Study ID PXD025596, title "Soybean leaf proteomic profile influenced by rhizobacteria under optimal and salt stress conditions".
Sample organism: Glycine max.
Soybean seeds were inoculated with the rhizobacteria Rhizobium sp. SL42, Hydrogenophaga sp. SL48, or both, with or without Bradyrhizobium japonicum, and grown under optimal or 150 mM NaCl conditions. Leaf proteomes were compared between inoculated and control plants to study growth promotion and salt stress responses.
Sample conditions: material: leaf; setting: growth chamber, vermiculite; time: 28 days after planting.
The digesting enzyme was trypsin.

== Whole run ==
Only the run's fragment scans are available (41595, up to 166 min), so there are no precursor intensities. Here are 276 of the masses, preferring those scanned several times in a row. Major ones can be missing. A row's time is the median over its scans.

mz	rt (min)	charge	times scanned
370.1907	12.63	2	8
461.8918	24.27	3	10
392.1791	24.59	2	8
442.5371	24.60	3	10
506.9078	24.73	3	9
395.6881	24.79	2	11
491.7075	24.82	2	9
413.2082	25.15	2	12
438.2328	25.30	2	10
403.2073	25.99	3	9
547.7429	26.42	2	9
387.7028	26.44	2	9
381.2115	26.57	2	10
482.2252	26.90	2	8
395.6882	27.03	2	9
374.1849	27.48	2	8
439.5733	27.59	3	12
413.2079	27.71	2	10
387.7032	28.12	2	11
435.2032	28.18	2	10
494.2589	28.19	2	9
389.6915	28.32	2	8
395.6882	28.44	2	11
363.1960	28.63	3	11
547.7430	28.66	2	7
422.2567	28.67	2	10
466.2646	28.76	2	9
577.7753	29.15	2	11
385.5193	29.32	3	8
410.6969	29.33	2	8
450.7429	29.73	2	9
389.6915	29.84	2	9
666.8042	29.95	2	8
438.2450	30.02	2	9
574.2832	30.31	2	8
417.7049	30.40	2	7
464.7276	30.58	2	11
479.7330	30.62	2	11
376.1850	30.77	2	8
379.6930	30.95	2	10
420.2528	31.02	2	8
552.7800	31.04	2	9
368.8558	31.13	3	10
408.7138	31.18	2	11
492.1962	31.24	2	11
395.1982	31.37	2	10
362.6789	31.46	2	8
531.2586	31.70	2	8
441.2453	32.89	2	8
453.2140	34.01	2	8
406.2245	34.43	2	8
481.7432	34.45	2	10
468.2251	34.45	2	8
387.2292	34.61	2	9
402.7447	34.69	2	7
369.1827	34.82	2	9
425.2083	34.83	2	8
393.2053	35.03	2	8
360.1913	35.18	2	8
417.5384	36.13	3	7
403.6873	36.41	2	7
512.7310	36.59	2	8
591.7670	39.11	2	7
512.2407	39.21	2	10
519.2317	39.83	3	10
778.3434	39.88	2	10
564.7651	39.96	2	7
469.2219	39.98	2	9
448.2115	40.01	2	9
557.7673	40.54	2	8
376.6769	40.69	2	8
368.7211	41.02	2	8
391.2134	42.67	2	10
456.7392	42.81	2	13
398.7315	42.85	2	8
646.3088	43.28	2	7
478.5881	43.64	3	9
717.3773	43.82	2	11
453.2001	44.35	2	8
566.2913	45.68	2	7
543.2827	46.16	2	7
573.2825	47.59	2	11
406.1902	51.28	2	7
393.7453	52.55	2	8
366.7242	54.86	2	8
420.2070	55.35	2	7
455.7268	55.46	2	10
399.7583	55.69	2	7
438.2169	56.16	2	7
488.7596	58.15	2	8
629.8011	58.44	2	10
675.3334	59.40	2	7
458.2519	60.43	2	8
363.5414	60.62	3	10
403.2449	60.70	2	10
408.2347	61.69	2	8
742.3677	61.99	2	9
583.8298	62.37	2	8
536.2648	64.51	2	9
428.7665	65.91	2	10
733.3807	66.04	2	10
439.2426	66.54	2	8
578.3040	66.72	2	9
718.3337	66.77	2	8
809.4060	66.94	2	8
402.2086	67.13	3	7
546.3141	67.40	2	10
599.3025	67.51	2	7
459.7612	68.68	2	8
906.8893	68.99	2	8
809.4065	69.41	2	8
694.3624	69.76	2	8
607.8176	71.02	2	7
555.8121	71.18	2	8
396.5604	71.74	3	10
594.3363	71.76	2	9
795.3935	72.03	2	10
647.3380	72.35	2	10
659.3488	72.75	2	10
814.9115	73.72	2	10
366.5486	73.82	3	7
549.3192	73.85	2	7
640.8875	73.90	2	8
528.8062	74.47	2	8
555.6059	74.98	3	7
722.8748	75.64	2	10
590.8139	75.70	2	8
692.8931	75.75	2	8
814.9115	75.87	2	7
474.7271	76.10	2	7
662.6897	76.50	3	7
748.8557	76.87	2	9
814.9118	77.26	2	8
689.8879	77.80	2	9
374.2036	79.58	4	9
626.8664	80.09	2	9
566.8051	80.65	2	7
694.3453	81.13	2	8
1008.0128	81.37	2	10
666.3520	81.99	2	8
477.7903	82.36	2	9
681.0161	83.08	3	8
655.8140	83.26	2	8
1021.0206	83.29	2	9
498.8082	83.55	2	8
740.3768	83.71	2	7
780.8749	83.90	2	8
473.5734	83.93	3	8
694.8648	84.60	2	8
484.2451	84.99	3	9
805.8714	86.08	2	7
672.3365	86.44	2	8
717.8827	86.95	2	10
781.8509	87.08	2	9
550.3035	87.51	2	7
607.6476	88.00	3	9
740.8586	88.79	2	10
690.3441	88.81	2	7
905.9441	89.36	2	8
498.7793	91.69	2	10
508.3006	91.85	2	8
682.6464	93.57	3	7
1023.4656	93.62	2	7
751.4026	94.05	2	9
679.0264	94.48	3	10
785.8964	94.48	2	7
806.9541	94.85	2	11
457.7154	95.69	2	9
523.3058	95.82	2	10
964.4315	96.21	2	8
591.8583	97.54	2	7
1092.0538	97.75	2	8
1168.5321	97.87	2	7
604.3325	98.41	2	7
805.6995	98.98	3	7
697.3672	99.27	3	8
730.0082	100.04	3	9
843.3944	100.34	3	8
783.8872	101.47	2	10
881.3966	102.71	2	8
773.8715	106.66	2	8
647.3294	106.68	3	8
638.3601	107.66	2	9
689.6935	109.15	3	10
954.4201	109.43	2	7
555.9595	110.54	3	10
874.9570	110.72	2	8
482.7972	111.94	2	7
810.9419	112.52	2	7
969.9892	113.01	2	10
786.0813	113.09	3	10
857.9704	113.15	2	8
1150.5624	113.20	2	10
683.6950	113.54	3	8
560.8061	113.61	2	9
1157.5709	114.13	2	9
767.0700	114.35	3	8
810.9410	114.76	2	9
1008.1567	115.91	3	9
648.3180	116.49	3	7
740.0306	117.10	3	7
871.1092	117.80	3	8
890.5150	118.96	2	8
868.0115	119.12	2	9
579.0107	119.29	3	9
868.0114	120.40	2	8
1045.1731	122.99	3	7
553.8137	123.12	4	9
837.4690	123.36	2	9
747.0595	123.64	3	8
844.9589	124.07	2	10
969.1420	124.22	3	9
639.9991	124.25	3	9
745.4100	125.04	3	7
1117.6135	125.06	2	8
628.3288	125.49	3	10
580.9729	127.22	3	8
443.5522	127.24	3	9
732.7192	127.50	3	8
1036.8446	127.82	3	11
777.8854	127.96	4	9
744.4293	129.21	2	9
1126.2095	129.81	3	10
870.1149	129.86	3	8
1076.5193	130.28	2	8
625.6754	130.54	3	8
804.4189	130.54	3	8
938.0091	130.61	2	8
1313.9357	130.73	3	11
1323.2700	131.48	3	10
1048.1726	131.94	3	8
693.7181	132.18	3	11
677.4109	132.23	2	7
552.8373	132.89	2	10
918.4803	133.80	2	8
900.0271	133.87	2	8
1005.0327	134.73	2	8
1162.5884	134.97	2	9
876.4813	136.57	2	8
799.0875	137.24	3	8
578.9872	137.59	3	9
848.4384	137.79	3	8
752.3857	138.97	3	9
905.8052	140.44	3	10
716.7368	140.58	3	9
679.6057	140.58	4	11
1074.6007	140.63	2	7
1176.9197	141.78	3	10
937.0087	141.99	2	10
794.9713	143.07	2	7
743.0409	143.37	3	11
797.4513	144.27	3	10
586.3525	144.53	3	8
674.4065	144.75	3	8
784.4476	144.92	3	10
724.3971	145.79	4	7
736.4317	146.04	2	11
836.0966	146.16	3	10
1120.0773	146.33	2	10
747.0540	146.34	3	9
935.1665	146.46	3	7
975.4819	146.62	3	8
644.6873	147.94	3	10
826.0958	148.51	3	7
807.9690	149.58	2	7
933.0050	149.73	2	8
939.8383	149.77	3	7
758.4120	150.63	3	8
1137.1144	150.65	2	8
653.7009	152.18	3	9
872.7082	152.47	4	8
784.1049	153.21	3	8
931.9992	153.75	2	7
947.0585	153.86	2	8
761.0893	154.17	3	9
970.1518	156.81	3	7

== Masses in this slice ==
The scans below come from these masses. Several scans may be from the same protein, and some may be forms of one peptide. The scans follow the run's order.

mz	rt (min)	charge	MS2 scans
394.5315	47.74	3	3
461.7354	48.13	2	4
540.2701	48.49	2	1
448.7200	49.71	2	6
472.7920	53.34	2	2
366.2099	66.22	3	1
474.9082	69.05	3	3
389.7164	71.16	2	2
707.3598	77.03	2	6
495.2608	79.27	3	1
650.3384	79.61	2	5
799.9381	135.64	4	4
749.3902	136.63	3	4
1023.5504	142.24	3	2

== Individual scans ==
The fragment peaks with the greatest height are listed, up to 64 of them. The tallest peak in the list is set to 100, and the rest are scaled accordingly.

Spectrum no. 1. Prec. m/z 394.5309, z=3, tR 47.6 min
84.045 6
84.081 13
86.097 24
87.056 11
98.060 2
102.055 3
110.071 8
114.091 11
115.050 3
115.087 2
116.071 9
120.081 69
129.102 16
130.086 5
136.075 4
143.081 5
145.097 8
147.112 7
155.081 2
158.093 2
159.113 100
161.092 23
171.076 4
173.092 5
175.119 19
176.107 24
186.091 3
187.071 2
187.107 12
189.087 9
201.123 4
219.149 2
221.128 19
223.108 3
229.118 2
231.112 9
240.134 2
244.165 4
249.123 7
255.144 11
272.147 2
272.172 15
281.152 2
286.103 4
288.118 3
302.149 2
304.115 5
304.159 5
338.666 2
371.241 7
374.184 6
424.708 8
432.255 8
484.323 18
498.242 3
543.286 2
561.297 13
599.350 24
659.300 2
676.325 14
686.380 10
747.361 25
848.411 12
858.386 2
Interpretation: SVFTADEKER
How sure: firm
Fragment assignments:
159.11,a2
120.08,immonium F
747.36,y6
175.12,y1
221.13,int. FT-CO
676.33,y5
561.30,y4
84.08,immonium K-NH3
848.41,y7
187.11,b2
231.11,int. FT-H2O
424.71,y7++
145.10,int. TA-CO
432.26,y3
249.12,int. FT
374.18,y6++
84.05,immonium E-H2O
304.16,y2
173.09,int. TA
498.24,y8++
102.06,immonium E
288.12,int. TAD
543.29,y4-H2O
338.67,y5++
187.07,int. AD
272.15,y4-H2O++
158.09,y1-NH3
281.15,y4++
155.08,int. TA-H2O
659.30,y5-NH3

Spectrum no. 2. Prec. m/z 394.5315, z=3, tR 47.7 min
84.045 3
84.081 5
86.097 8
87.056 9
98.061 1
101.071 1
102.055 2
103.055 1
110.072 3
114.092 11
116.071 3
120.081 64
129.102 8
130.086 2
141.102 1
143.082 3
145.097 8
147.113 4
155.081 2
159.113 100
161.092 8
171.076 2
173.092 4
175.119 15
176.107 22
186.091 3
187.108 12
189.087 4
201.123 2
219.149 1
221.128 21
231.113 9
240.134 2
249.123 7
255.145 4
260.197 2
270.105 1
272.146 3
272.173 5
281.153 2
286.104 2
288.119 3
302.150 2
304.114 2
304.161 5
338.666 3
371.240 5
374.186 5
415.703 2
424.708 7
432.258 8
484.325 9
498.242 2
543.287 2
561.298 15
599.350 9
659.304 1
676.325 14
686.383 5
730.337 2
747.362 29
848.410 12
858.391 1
The same precursor as scan 1 and at about the same time. Shared peaks include scan 1's y4++, y5, y5++, y6, y6++, y7, y7++ and y8++.
Interpretation: SVFTADEKER
How sure: firm
Fragment assignments:
159.11,a2
120.08,immonium F
747.36,y6
221.13,int. FT-CO
561.30,y4
175.12,y1
676.33,y5
848.41,y7
187.11,b2
231.11,int. FT-H2O
145.10,int. TA-CO
432.26,y3
424.71,y7++
249.12,int. FT
374.19,y6++
304.16,y2
84.08,immonium K-NH3
173.09,int. TA
84.05,immonium E-H2O
288.12,int. TAD
272.15,y4-H2O++
338.67,y5++
498.24,y8++
543.29,y4-H2O
730.34,y6-NH3
102.06,immonium E
415.70,y7-H2O++
281.15,y4++
155.08,int. TA-H2O
659.30,y5-NH3

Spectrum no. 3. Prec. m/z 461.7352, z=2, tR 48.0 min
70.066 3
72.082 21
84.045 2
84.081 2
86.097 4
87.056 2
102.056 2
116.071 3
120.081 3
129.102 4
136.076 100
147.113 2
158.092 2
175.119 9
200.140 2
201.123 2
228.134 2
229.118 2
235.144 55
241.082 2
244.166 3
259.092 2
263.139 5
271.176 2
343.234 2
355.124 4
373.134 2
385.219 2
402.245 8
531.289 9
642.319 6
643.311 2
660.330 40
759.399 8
Interpretation: YVEENLR
How sure: firm
Fragment assignments:
136.08,immonium Y
235.14,a2
660.33,y5
72.08,immonium V
531.29,y4
175.12,y1
759.40,y6
402.25,y3
642.32,y5-H2O
263.14,b2
86.10,immonium L/I
355.12,int. EEN-H2O
385.22,y3-NH3
228.13,int. NL
271.18,y2-NH3
158.09,y1-NH3
201.12,int. VE-CO
229.12,int. VE
84.05,immonium E-H2O
373.13,int. EEN
200.14,int. NL-CO
241.08,int. EE-H2O
259.09,int. EE
102.06,immonium E
87.06,immonium N

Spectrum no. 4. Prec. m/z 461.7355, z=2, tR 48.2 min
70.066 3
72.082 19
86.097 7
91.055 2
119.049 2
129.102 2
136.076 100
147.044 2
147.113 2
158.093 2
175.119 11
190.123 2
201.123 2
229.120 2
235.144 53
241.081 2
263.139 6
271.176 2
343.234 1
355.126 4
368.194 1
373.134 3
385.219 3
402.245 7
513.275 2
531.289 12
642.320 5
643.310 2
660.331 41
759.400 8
Same precursor as scan 3 and at about the same time. The peaks in common include that scan's b2, y1, y3, y4, y5 and y6.
Interpretation: YVEENLR
How sure: firm
Fragment assignments:
136.08,immonium Y
235.14,a2
660.33,y5
72.08,immonium V
531.29,y4
175.12,y1
759.40,y6
86.10,immonium L/I
402.25,y3
263.14,b2
642.32,y5-H2O
355.13,int. EEN-H2O
373.13,int. EEN
385.22,y3-NH3
643.31,y5-NH3
271.18,y2-NH3
201.12,int. VE-CO
158.09,y1-NH3
513.28,y4-H2O
229.12,int. VE

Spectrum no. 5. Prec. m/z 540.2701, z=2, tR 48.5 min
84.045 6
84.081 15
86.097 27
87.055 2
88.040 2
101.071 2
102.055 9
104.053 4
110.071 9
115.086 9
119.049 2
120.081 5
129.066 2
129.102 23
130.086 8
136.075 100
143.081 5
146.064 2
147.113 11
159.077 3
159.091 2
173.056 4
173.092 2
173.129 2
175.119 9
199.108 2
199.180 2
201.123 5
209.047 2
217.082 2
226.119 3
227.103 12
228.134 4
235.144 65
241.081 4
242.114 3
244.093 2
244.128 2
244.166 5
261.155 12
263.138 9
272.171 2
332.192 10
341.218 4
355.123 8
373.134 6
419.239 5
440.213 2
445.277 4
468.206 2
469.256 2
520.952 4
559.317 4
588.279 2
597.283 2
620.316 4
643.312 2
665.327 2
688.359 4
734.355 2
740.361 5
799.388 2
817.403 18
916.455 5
Interpretation: YVEENLANK
How sure: firm
Fragment assignments:
136.08,immonium Y
235.14,a2
86.10,immonium L/I
129.10,y1-H2O
817.40,y7
84.08,immonium K-NH3
261.16,y2
147.11,y1
332.19,y3
263.14,b2
102.06,immonium E
130.09,y1-NH3
355.12,int. EEN-H2O
84.05,immonium E-H2O
373.13,int. EEN
559.32,y5
228.13,int. NL
688.36,y6
445.28,y4
799.39,y7-H2O
87.06,immonium N
244.09,int. EN
244.13,y2-NH3

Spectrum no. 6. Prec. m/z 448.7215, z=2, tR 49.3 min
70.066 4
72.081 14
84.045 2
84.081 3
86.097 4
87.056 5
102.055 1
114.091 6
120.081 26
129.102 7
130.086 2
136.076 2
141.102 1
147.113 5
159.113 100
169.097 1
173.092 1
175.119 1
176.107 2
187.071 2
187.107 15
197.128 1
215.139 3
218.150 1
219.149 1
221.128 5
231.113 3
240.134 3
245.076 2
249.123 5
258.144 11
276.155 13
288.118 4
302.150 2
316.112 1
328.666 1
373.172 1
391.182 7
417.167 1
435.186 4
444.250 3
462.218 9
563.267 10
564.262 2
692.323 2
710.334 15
Compared with scan 1, the neutral mass is about 285.14 Da lighter. Recurring here: that scan's b2. Moved by the same mass: scan 1's y3 to 147.11 (y1 here), y4 to 276.16 (y2 here), y5 to 391.18 (y3 here), y6 to 462.22 (y4 here), y7 to 563.27 (y5 here).
Interpretation: SVFTADEK
How sure: firm
Fragment assignments:
159.11,a2
120.08,immonium F
187.11,b2
710.33,y6
72.08,immonium V
276.16,y2
258.14,y2-H2O
563.27,y5
462.22,y4
129.10,y1-H2O
391.18,y3
221.13,int. FT-CO
147.11,y1
249.12,int. FT
435.19,int. FTAD
288.12,int. TAD
84.08,immonium K-NH3
231.11,int. FT-H2O
130.09,y1-NH3
84.05,immonium E-H2O
692.32,y6-H2O
245.08,int. DE
187.07,int. AD
169.10,b2-H2O
102.06,immonium E
173.09,int. TA
316.11,int. ADE
373.17,y3-H2O

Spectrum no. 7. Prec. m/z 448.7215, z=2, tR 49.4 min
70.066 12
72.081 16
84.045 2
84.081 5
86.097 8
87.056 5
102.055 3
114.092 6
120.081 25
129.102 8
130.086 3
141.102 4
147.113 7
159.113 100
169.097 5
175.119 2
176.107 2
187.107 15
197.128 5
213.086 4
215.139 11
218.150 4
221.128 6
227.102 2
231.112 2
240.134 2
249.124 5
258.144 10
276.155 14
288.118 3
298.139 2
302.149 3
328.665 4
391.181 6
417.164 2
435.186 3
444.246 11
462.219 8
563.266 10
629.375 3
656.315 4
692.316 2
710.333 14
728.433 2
The same precursor as scan 6 and at about the same time. Recurring here: scan 6's b2, y1, y2, y3, y4, y5 and y6.
Interpretation: SVFTADEK
How sure: firm
Fragment assignments:
159.11,a2
120.08,immonium F
72.08,immonium V
187.11,b2
710.33,y6
276.16,y2
258.14,y2-H2O
563.27,y5
129.10,y1-H2O
462.22,y4
147.11,y1
221.13,int. FT-CO
391.18,y3
169.10,b2-H2O
84.08,immonium K-NH3
249.12,int. FT
288.12,int. TAD
435.19,int. FTAD
102.06,immonium E
130.09,y1-NH3
84.05,immonium E-H2O
231.11,int. FT-H2O

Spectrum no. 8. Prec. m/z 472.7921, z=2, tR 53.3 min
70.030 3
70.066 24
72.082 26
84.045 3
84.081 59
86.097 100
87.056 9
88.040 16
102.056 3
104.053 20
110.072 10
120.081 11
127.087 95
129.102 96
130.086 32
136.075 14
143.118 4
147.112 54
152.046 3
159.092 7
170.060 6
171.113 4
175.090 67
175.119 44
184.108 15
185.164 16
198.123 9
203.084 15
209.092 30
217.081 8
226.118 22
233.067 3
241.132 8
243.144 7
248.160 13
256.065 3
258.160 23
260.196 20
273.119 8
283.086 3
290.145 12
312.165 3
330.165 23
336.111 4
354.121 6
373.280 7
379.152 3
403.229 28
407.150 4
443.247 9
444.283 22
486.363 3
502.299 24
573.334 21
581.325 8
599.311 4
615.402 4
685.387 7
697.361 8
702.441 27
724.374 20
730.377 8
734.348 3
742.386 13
Interpretation: NKSELLLK
How sure: firm
Fragment assignments:
86.10,immonium L/I
129.10,y1-H2O
84.08,immonium K-NH3
147.11,y1
130.09,y1-NH3
702.44,y6
330.17,int. SEL
226.12,b2-NH3
260.20,y2
87.06,a1
443.25,int. SELL
243.14,b2
373.28,y3
685.39,b6
615.40,y5
312.17,b3-H2O
84.05,immonium E-H2O
102.06,immonium E
486.36,y4

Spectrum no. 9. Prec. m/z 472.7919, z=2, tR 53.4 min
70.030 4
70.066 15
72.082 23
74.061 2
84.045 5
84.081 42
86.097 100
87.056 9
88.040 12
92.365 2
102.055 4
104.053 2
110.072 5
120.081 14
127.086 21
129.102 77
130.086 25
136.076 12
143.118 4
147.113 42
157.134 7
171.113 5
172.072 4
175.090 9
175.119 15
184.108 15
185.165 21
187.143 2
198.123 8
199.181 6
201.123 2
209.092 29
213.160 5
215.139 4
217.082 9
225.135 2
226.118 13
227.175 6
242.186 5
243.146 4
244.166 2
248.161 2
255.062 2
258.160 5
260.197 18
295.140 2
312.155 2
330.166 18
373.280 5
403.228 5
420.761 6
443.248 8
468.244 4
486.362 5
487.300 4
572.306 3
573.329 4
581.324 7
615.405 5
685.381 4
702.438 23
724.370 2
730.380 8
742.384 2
The same precursor as scan 8 and at about the same time. Shared peaks include that scan's b2, b6, y1, y2, y3, y4, y5 and y6.
Interpretation: NKSELLLK
How sure: firm
Fragment assignments:
86.10,immonium L/I
129.10,y1-H2O
147.11,y1
84.08,immonium K-NH3
130.09,y1-NH3
702.44,y6
260.20,y2
330.17,int. SEL
226.12,b2-NH3
87.06,a1
443.25,int. SELL
486.36,y4
84.05,immonium E-H2O
373.28,y3
242.19,y2-H2O
615.41,y5
685.38,b6
243.15,b2
102.06,immonium E
572.31,b5
225.14,b2-H2O
312.16,int. SEL-H2O

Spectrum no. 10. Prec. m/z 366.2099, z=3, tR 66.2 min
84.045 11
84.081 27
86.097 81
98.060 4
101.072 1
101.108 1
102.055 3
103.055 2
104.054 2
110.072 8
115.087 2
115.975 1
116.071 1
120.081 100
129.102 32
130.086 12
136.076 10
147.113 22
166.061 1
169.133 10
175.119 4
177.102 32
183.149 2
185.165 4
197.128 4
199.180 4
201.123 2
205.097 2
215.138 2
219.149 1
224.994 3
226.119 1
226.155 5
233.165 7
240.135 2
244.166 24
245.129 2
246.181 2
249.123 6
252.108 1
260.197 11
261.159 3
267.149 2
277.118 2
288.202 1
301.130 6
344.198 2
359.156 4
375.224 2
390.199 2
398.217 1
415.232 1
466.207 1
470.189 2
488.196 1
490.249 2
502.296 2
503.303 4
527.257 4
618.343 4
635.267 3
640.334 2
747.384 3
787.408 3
Interpretation: IPVFIHNEK
How sure: firm
Fragment assignments:
120.08,immonium F
86.10,immonium L/I
129.10,y1-H2O
84.08,immonium K-NH3
147.11,y1
130.09,y1-NH3
84.05,immonium E-H2O
169.13,int. PV-CO
110.07,immonium H
233.17,int. FI-CO
527.26,y4
197.13,int. PV
261.16,int. FI
787.41,y6
102.06,immonium E
183.15,a2
390.20,y3
344.20,int. PVF
640.33,y5
101.11,immonium K
252.11,int. HN
398.22,int. FIH
Further peaks fit a co-eluting peptide: GFFEKDDIK [z=3] - b2 205.10, y2 260.20, y3 375.22, y4 490.25, y5 618.34, y6 747.38

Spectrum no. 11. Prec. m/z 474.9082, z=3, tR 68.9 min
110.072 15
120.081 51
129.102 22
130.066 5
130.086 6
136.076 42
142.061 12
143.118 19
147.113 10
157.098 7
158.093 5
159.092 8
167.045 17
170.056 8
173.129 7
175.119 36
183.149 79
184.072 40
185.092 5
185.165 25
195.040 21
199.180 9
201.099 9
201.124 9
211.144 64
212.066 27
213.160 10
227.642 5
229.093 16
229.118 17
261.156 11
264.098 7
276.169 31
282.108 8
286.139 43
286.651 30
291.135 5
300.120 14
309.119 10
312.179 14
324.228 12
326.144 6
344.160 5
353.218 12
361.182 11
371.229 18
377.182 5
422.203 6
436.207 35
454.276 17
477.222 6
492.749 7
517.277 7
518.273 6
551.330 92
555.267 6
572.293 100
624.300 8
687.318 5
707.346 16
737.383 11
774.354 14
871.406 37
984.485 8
Interpretation: NNPILPSDPYHR
How sure: firm
Fragment assignments:
572.29,y4
136.08,immonium Y
871.41,y7
175.12,y1
436.21,y7++
286.65,y4++
212.07,b2-NH3
229.09,b2
110.07,immonium H
312.18,y2
774.35,y6
300.12,int. PSD
324.23,int. PIL
309.12,b3-NH3
201.10,a2
984.49,y8
282.11,int. PSD-H2O
492.75,y8++
326.14,b3
555.27,y4-NH3
422.20,b4-NH3
158.09,y1-NH3
687.32,y5
344.16,y5++

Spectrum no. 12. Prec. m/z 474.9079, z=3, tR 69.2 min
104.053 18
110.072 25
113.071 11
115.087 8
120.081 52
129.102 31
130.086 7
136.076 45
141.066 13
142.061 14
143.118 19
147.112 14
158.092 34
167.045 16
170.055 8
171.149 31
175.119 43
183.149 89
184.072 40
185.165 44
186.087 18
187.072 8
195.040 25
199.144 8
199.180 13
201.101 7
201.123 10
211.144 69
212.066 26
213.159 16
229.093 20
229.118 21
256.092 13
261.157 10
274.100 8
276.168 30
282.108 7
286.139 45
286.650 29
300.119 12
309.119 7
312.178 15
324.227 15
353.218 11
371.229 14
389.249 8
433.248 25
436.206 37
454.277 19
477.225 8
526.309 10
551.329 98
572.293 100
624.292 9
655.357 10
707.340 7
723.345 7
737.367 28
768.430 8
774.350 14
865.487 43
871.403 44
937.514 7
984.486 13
Same precursor as scan 11 and at about the same time. The peaks in common include that scan's y1, y2, y4, y4++, y6, y7, y7++ and y8.
Interpretation: NNPILPSDPYHR
How sure: firm
Fragment assignments:
572.29,y4
136.08,immonium Y
871.40,y7
175.12,y1
436.21,y7++
158.09,y1-NH3
286.65,y4++
212.07,b2-NH3
110.07,immonium H
229.09,b2
312.18,y2
324.23,int. PIL
774.35,y6
984.49,y8
300.12,int. PSD
201.10,a2
309.12,b3-NH3
282.11,int. PSD-H2O
Further peaks fit a co-eluting peptide: NAADSVPLEHITR [z=3] - b2 186.09, y2 276.17, y3 389.25, y4 526.31, y6 768.43, y7 865.49

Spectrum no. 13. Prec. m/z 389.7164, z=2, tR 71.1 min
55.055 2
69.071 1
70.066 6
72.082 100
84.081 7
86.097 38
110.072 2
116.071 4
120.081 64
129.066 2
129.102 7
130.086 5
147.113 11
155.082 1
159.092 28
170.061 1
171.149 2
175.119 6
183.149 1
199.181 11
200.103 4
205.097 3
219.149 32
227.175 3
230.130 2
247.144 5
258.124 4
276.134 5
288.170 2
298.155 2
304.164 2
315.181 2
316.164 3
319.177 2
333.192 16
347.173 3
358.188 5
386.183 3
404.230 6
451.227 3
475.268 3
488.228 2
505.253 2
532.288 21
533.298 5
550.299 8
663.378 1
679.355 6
Interpretation: VFGAAWK
How sure: firm
Fragment assignments:
72.08,immonium V
120.08,immonium F
219.15,a2
159.09,immonium W
532.29,y5
333.19,y2
147.11,y1
129.10,y1-H2O
84.08,immonium K-NH3
404.23,y3
679.36,y6
247.14,b2
130.09,y1-NH3
276.13,int. FGA
200.10,int. GAA
258.12,int. AW
386.18,int. GAAW
347.17,int. FGAA
316.16,y2-NH3
205.10,int. FG
475.27,y4
230.13,int. AW-CO
304.16,b3
129.07,int. GA
315.18,y2-H2O

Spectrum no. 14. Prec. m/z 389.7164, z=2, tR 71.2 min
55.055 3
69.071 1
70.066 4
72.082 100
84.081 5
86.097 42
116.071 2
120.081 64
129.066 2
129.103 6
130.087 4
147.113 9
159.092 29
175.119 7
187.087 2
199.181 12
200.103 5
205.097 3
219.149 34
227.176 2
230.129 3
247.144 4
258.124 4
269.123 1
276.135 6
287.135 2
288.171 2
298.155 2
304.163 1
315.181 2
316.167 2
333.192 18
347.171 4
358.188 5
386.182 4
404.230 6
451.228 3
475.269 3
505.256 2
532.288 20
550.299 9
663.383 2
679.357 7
Same precursor as scan 13 and at about the same time. Recurring here: scan 13's b2, b3, y1, y2, y3, y4, y5 and y6.
Interpretation: VFGAAWK
How sure: firm
Fragment assignments:
72.08,immonium V
120.08,immonium F
219.15,a2
159.09,immonium W
532.29,y5
333.19,y2
147.11,y1
679.36,y6
276.14,int. FGA
129.10,y1-H2O
404.23,y3
84.08,immonium K-NH3
200.10,int. GAA
247.14,b2
130.09,y1-NH3
258.12,int. AW
347.17,int. FGAA
386.18,int. GAAW
205.10,int. FG
475.27,y4
230.13,int. AW-CO
316.17,y2-NH3
315.18,y2-H2O
129.07,int. GA
304.16,b3

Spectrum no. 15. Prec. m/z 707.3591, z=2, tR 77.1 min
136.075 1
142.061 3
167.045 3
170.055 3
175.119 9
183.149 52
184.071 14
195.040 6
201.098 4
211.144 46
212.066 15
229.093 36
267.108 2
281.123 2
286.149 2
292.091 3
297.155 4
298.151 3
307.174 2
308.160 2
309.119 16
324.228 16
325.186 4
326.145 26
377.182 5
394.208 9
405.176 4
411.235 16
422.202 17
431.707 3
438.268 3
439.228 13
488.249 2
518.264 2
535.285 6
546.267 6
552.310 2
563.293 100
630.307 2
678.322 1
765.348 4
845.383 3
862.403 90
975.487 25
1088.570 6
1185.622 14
Interpretation: NNPILPSDPYQR
How sure: firm
Fragment assignments:
563.29,y4
862.40,y7
183.15,int. PI-CO
211.14,int. PI
229.09,b2
326.15,b3
975.49,y8
422.20,b4-NH3
309.12,b3-NH3
324.23,int. PIL
411.24,a4
212.07,b2-NH3
1185.62,y10
439.23,b4
175.12,y1
1088.57,y9
546.27,y4-NH3
535.29,b5-NH3
201.10,a2
325.19,int. NPI
765.35,y6
431.71,y7++
298.15,a3
845.38,y7-NH3
438.27,int. NPIL
552.31,b5
488.25,y8++
286.15,y2-NH3
136.08,immonium Y
678.32,y5

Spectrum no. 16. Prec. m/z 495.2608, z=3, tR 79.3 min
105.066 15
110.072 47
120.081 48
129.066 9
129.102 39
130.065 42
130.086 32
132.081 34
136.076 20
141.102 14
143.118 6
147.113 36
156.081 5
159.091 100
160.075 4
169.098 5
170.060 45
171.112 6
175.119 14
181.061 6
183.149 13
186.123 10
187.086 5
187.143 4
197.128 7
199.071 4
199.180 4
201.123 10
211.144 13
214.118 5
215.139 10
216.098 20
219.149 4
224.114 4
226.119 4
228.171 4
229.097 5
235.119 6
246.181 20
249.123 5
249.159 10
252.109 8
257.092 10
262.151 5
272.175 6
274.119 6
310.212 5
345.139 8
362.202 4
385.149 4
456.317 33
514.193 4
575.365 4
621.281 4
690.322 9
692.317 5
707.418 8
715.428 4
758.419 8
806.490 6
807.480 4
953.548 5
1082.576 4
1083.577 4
Interpretation: WSQEFVNHPIVK
How sure: firm
Fragment assignments:
159.09,immonium W
120.08,immonium F
110.07,immonium H
129.10,y1-H2O
147.11,y1
456.32,y4
130.09,y1-NH3
216.10,int. SQ
246.18,y2
183.15,int. PI-CO
211.14,int. PI
186.12,int. VN-CO
707.42,y6
345.14,int. SQE
252.11,int. NH
806.49,y7
274.12,b2
235.12,int. HP
953.55,y8
310.21,int. PIV
214.12,int. VN
385.15,b3-NH3
224.11,int. NH-CO
228.17,y2-H2O
514.19,b4-NH3

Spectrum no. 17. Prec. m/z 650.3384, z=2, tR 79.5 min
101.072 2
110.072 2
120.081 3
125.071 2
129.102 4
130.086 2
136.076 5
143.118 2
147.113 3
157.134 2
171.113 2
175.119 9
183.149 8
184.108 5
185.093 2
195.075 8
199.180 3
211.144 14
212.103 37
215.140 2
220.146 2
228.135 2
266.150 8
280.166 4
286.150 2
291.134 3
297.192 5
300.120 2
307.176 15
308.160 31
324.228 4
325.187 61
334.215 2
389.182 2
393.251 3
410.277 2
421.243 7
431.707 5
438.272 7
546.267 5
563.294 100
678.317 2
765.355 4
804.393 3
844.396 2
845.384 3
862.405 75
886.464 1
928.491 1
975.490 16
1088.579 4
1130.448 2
Relative to scan 15, the neutral mass is about 114.04 Da lighter. The peaks in common include scan 15's y1, y4, y5, y6, y7, y7++, y8 and y9. Shifted by that mass: scan 15's b3 to 212.10 (b2 here), b4 to 325.19 (b3 here), b5 to 438.27 (b4 here).
Interpretation: NPILPSDPYQR
How sure: fair
Alternative assignments: NPLLPSDPYQR (speculative)
Fragment assignments for the first candidate:
563.29,y4
862.41,y7
325.19,b3
212.10,b2
308.16,b3-NH3
975.49,y8
307.18,b3-H2O
211.14,int. PI
175.12,y1
183.15,int. PI-CO
195.08,b2-NH3
421.24,b4-NH3
438.27,b4
184.11,a2
431.71,y7++
297.19,a3
546.27,y4-NH3
136.08,immonium Y
324.23,int. PIL
765.36,y6
1088.58,y9
845.38,y7-NH3
300.12,int. PSD
410.28,a4
389.18,int. PYQ
286.15,y2-NH3
844.40,y7-H2O
101.07,immonium Q
185.09,int. PS
678.32,y5

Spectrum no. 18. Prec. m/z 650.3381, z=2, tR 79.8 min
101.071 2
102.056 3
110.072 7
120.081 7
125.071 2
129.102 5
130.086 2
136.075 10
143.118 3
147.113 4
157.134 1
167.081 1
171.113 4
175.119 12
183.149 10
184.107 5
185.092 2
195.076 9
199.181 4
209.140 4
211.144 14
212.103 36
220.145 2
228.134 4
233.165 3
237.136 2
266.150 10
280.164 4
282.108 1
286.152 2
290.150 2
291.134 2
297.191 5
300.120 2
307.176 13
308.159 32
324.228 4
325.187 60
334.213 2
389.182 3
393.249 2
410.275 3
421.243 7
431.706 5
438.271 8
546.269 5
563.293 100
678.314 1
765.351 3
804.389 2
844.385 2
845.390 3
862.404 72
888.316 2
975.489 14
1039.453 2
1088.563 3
Against scan 15, this peptide measures about 114.04 Da lighter. The peaks in common include scan 15's y1, y4, y5, y6, y7, y7++, y8 and y9. Moved by the same mass: that scan's b3 to 212.10 (b2 here), b4 to 325.19 (b3 here), b5 to 438.27 (b4 here).
Interpretation: NPILPSDPYQR
How sure: fair
Alternative assignments: NPLLPSDPYQR (speculative)
Fragment assignments for the first candidate:
563.29,y4
862.40,y7
325.19,b3
212.10,b2
308.16,b3-NH3
211.14,int. PI
975.49,y8
307.18,b3-H2O
175.12,y1
183.15,int. PI-CO
136.08,immonium Y
195.08,b2-NH3
438.27,b4
421.24,b4-NH3
297.19,a3
184.11,a2
431.71,y7++
546.27,y4-NH3
324.23,int. PIL
765.35,y6
1088.56,y9
389.18,int. PYQ
410.28,a4
300.12,int. PSD
286.15,y2-NH3
185.09,int. PS
101.07,immonium Q
167.08,int. PS-H2O
678.31,y5
282.11,int. PSD-H2O

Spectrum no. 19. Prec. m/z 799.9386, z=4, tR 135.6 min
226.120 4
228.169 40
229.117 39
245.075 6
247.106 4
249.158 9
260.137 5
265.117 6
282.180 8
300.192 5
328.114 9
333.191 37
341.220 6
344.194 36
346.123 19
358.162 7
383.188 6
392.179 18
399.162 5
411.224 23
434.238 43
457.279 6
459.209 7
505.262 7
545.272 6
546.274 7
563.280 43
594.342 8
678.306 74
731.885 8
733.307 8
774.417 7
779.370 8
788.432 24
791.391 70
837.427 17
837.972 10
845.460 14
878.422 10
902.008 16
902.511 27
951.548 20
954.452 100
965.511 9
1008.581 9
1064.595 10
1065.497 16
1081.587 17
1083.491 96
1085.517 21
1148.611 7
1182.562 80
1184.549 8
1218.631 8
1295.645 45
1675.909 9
Interpretation: KVPVFIHNEKPIAESLVIVEYIDETWK
How sure: firm
Fragment assignments:
954.45,y7
1083.49,y8
1182.56,y9
678.31,y5
791.39,y6
1295.65,y10
563.28,y4
434.24,y3
228.17,b2
229.12,int. VE
333.19,y2
344.19,int. PVF
902.51,b16++ iso1
411.22,int. PIAE
951.55,b17++
346.12,int. DET
392.18,int. VEY
902.01,b16++
845.46,b15++
328.11,int. DET-H2O
282.18,int. PIA
358.16,int. IDE
505.26,int. IVEY
459.21,int. IDET
545.27,y4-H2O
457.28,int. PVFI
245.08,int. DE
300.19,int. SLV

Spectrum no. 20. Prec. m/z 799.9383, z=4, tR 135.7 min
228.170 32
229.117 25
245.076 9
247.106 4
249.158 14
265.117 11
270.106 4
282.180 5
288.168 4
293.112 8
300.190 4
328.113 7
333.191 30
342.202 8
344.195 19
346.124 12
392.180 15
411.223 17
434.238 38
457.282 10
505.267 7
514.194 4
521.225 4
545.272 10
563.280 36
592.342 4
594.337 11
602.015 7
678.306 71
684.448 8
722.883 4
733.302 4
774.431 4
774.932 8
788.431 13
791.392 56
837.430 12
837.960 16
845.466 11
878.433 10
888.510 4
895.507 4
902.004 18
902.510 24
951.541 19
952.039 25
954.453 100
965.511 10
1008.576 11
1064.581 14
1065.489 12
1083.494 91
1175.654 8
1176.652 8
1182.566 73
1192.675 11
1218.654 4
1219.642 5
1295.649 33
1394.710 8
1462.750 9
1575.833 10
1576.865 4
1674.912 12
The same precursor as scan 19 and at about the same time. Recurring here: that scan's y3, y4, y5, y6, y7, y8, y9 and y10.
Interpretation: KVPVFIHNEKPIAESLVIVEYIDETWK
How sure: firm
Fragment assignments:
954.45,y7
1083.49,y8
1182.57,y9
678.31,y5
791.39,y6
434.24,y3
563.28,y4
1295.65,y10
228.17,b2
333.19,y2
229.12,int. VE
952.04,b17++ iso1
902.51,b16++ iso1
951.54,b17++
344.20,int. PVF
902.00,b16++
411.22,int. PIAE
392.18,int. VEY
1064.58,b9
346.12,int. DET
1065.49,y8-H2O
845.47,b15++
265.12,int. EY-CO
1192.68,b10
594.34,int. PVFIH
457.28,int. PVFI
545.27,y4-H2O
245.08,int. DE
342.20,int. IVE
293.11,int. EY
684.45,b6
1394.71,y11
1176.65,b10-NH3 iso1
1175.65,b10-NH3
505.27,int. IVEY
328.11,int. DET-H2O
282.18,int. PIA
521.23,int. EYID
300.19,int. SLV

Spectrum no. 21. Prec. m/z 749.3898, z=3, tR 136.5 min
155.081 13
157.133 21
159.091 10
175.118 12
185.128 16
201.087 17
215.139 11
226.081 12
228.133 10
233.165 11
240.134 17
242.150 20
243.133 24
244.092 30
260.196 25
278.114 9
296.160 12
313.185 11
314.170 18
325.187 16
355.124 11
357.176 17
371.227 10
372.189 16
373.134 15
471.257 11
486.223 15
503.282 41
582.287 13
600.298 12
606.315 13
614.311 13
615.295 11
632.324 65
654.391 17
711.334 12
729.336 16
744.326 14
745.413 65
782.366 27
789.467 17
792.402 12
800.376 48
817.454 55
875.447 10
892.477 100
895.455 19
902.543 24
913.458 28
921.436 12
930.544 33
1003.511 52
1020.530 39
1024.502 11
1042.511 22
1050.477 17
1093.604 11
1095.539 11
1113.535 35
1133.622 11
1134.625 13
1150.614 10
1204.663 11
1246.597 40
Interpretation: EKNVEEAIEALQFLENEIK
How sure: firm
Fragment assignments:
892.48,y7
745.41,y6
632.32,y5
1003.51,y8-NH3
800.38,b7
503.28,y4
1020.53,y8
1113.54,b10
244.09,int. EN
913.46,b8
782.37,b7-H2O
260.20,y2
243.13,int. IE
1042.51,b9
157.13,int. AI-CO
242.15,int. LQ
895.46,b8-H2O
314.17,int. EAI
240.13,b2-H2O
201.09,int. EA
357.18,int. LEN
372.19,b3
185.13,int. AI
729.34,b6
373.13,int. ENE
486.22,int. LENE
614.31,y5-H2O
582.29,b5-H2O
1134.63,y9 iso1
600.30,b5
711.33,b6-H2O
296.16,int. EAI-H2O
226.08,int. EN-H2O
355.12,int. ENE-H2O
1024.50,b9-H2O
1133.62,y9
313.19,int. ALQ
1204.66,y10
471.26,b4
1095.54,b10-H2O
615.30,y5-NH3
215.14,int. IE-CO
875.45,y7-NH3
371.23,y3-H2O

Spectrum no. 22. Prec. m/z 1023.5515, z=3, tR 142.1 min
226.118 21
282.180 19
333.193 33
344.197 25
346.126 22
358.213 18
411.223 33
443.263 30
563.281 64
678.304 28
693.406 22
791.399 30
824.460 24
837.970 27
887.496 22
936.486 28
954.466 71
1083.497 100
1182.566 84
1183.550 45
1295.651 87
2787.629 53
Against scan 20, the neutral mass is about 128.09 Da lighter. Shared peaks include that scan's y2, y4, y5, y6, y7, y8, y9 and y10. Shifted by that mass, divided by the ion's charge: scan 20's b9 to 936.49 (b8 here), b16++ to 837.97 (b15++ here), b17++ to 887.50 (b16++ here).
Interpretation: VPVFIHNEKPIAESLVIVEYIDETWK
How sure: good
Fragment assignments:
1083.50,y8
1295.65,y10
1182.57,y9
954.47,y7
563.28,y4
411.22,int. PIAE
333.19,y2
791.40,y6
443.26,b4
936.49,b8
678.30,y5
837.97,b15++
344.20,int. PVF
693.41,b6
887.50,b16++
346.13,int. DET
282.18,int. PIA

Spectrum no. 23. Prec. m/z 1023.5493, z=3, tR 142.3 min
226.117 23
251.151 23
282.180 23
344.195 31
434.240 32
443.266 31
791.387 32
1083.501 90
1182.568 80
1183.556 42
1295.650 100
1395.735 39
The same precursor as scan 22 and at about the same time. Shared peaks include that scan's b4, y6, y8, y9 and y10.
Interpretation: VPVFIHNEKPIAESLVIVEYIDETWK
How sure: tentative
Fragment assignments:
1295.65,y10
1083.50,y8
1182.57,y9
434.24,y3
791.39,y6
443.27,b4
344.20,int. PVF
282.18,int. PIA
251.15,int. IH

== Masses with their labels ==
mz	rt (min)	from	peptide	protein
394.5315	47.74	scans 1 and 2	SVFTADEKER	GSTU30
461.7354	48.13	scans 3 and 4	YVEENLR	GSTU30
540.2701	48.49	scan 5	YVEENLANK	a variant or close relative of GSTU30
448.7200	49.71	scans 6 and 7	SVFTADEK	GSTU30
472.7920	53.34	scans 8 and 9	NKSELLLK	GSTU30
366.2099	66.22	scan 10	IPVFIHNEK	a variant or close relative of GSTU30
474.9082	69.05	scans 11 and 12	NNPILPSDPYHR	a variant or close relative of GSTU30
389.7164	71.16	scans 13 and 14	VFGAAWK	GSTU30
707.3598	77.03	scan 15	NNPILPSDPYQR	GSTU30
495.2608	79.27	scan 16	WSQEFVNHPIVK	a variant or close relative of GSTU30
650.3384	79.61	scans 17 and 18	NPILPSDPYQR (I or L uncertain)	GSTU30
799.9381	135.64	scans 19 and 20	KVPVFIHNEKPIAESLVIVEYIDETWK	GSTU30
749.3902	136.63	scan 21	EKNVEEAIEALQFLENEIK	GSTU30
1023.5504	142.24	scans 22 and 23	VPVFIHNEKPIAESLVIVEYIDETWK	GSTU30

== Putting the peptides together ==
- Scans 1, 2, 3, 4, 5, 6, 7, 8, 9, 10, 11, 12, 13, 14, 15, 16, 17, 18, 19, 20, 21 and 22: 14 peptides of glutathione transferase (GSTU30, Q9FQF0) or of its close relatives. Scan 23 may belong here too.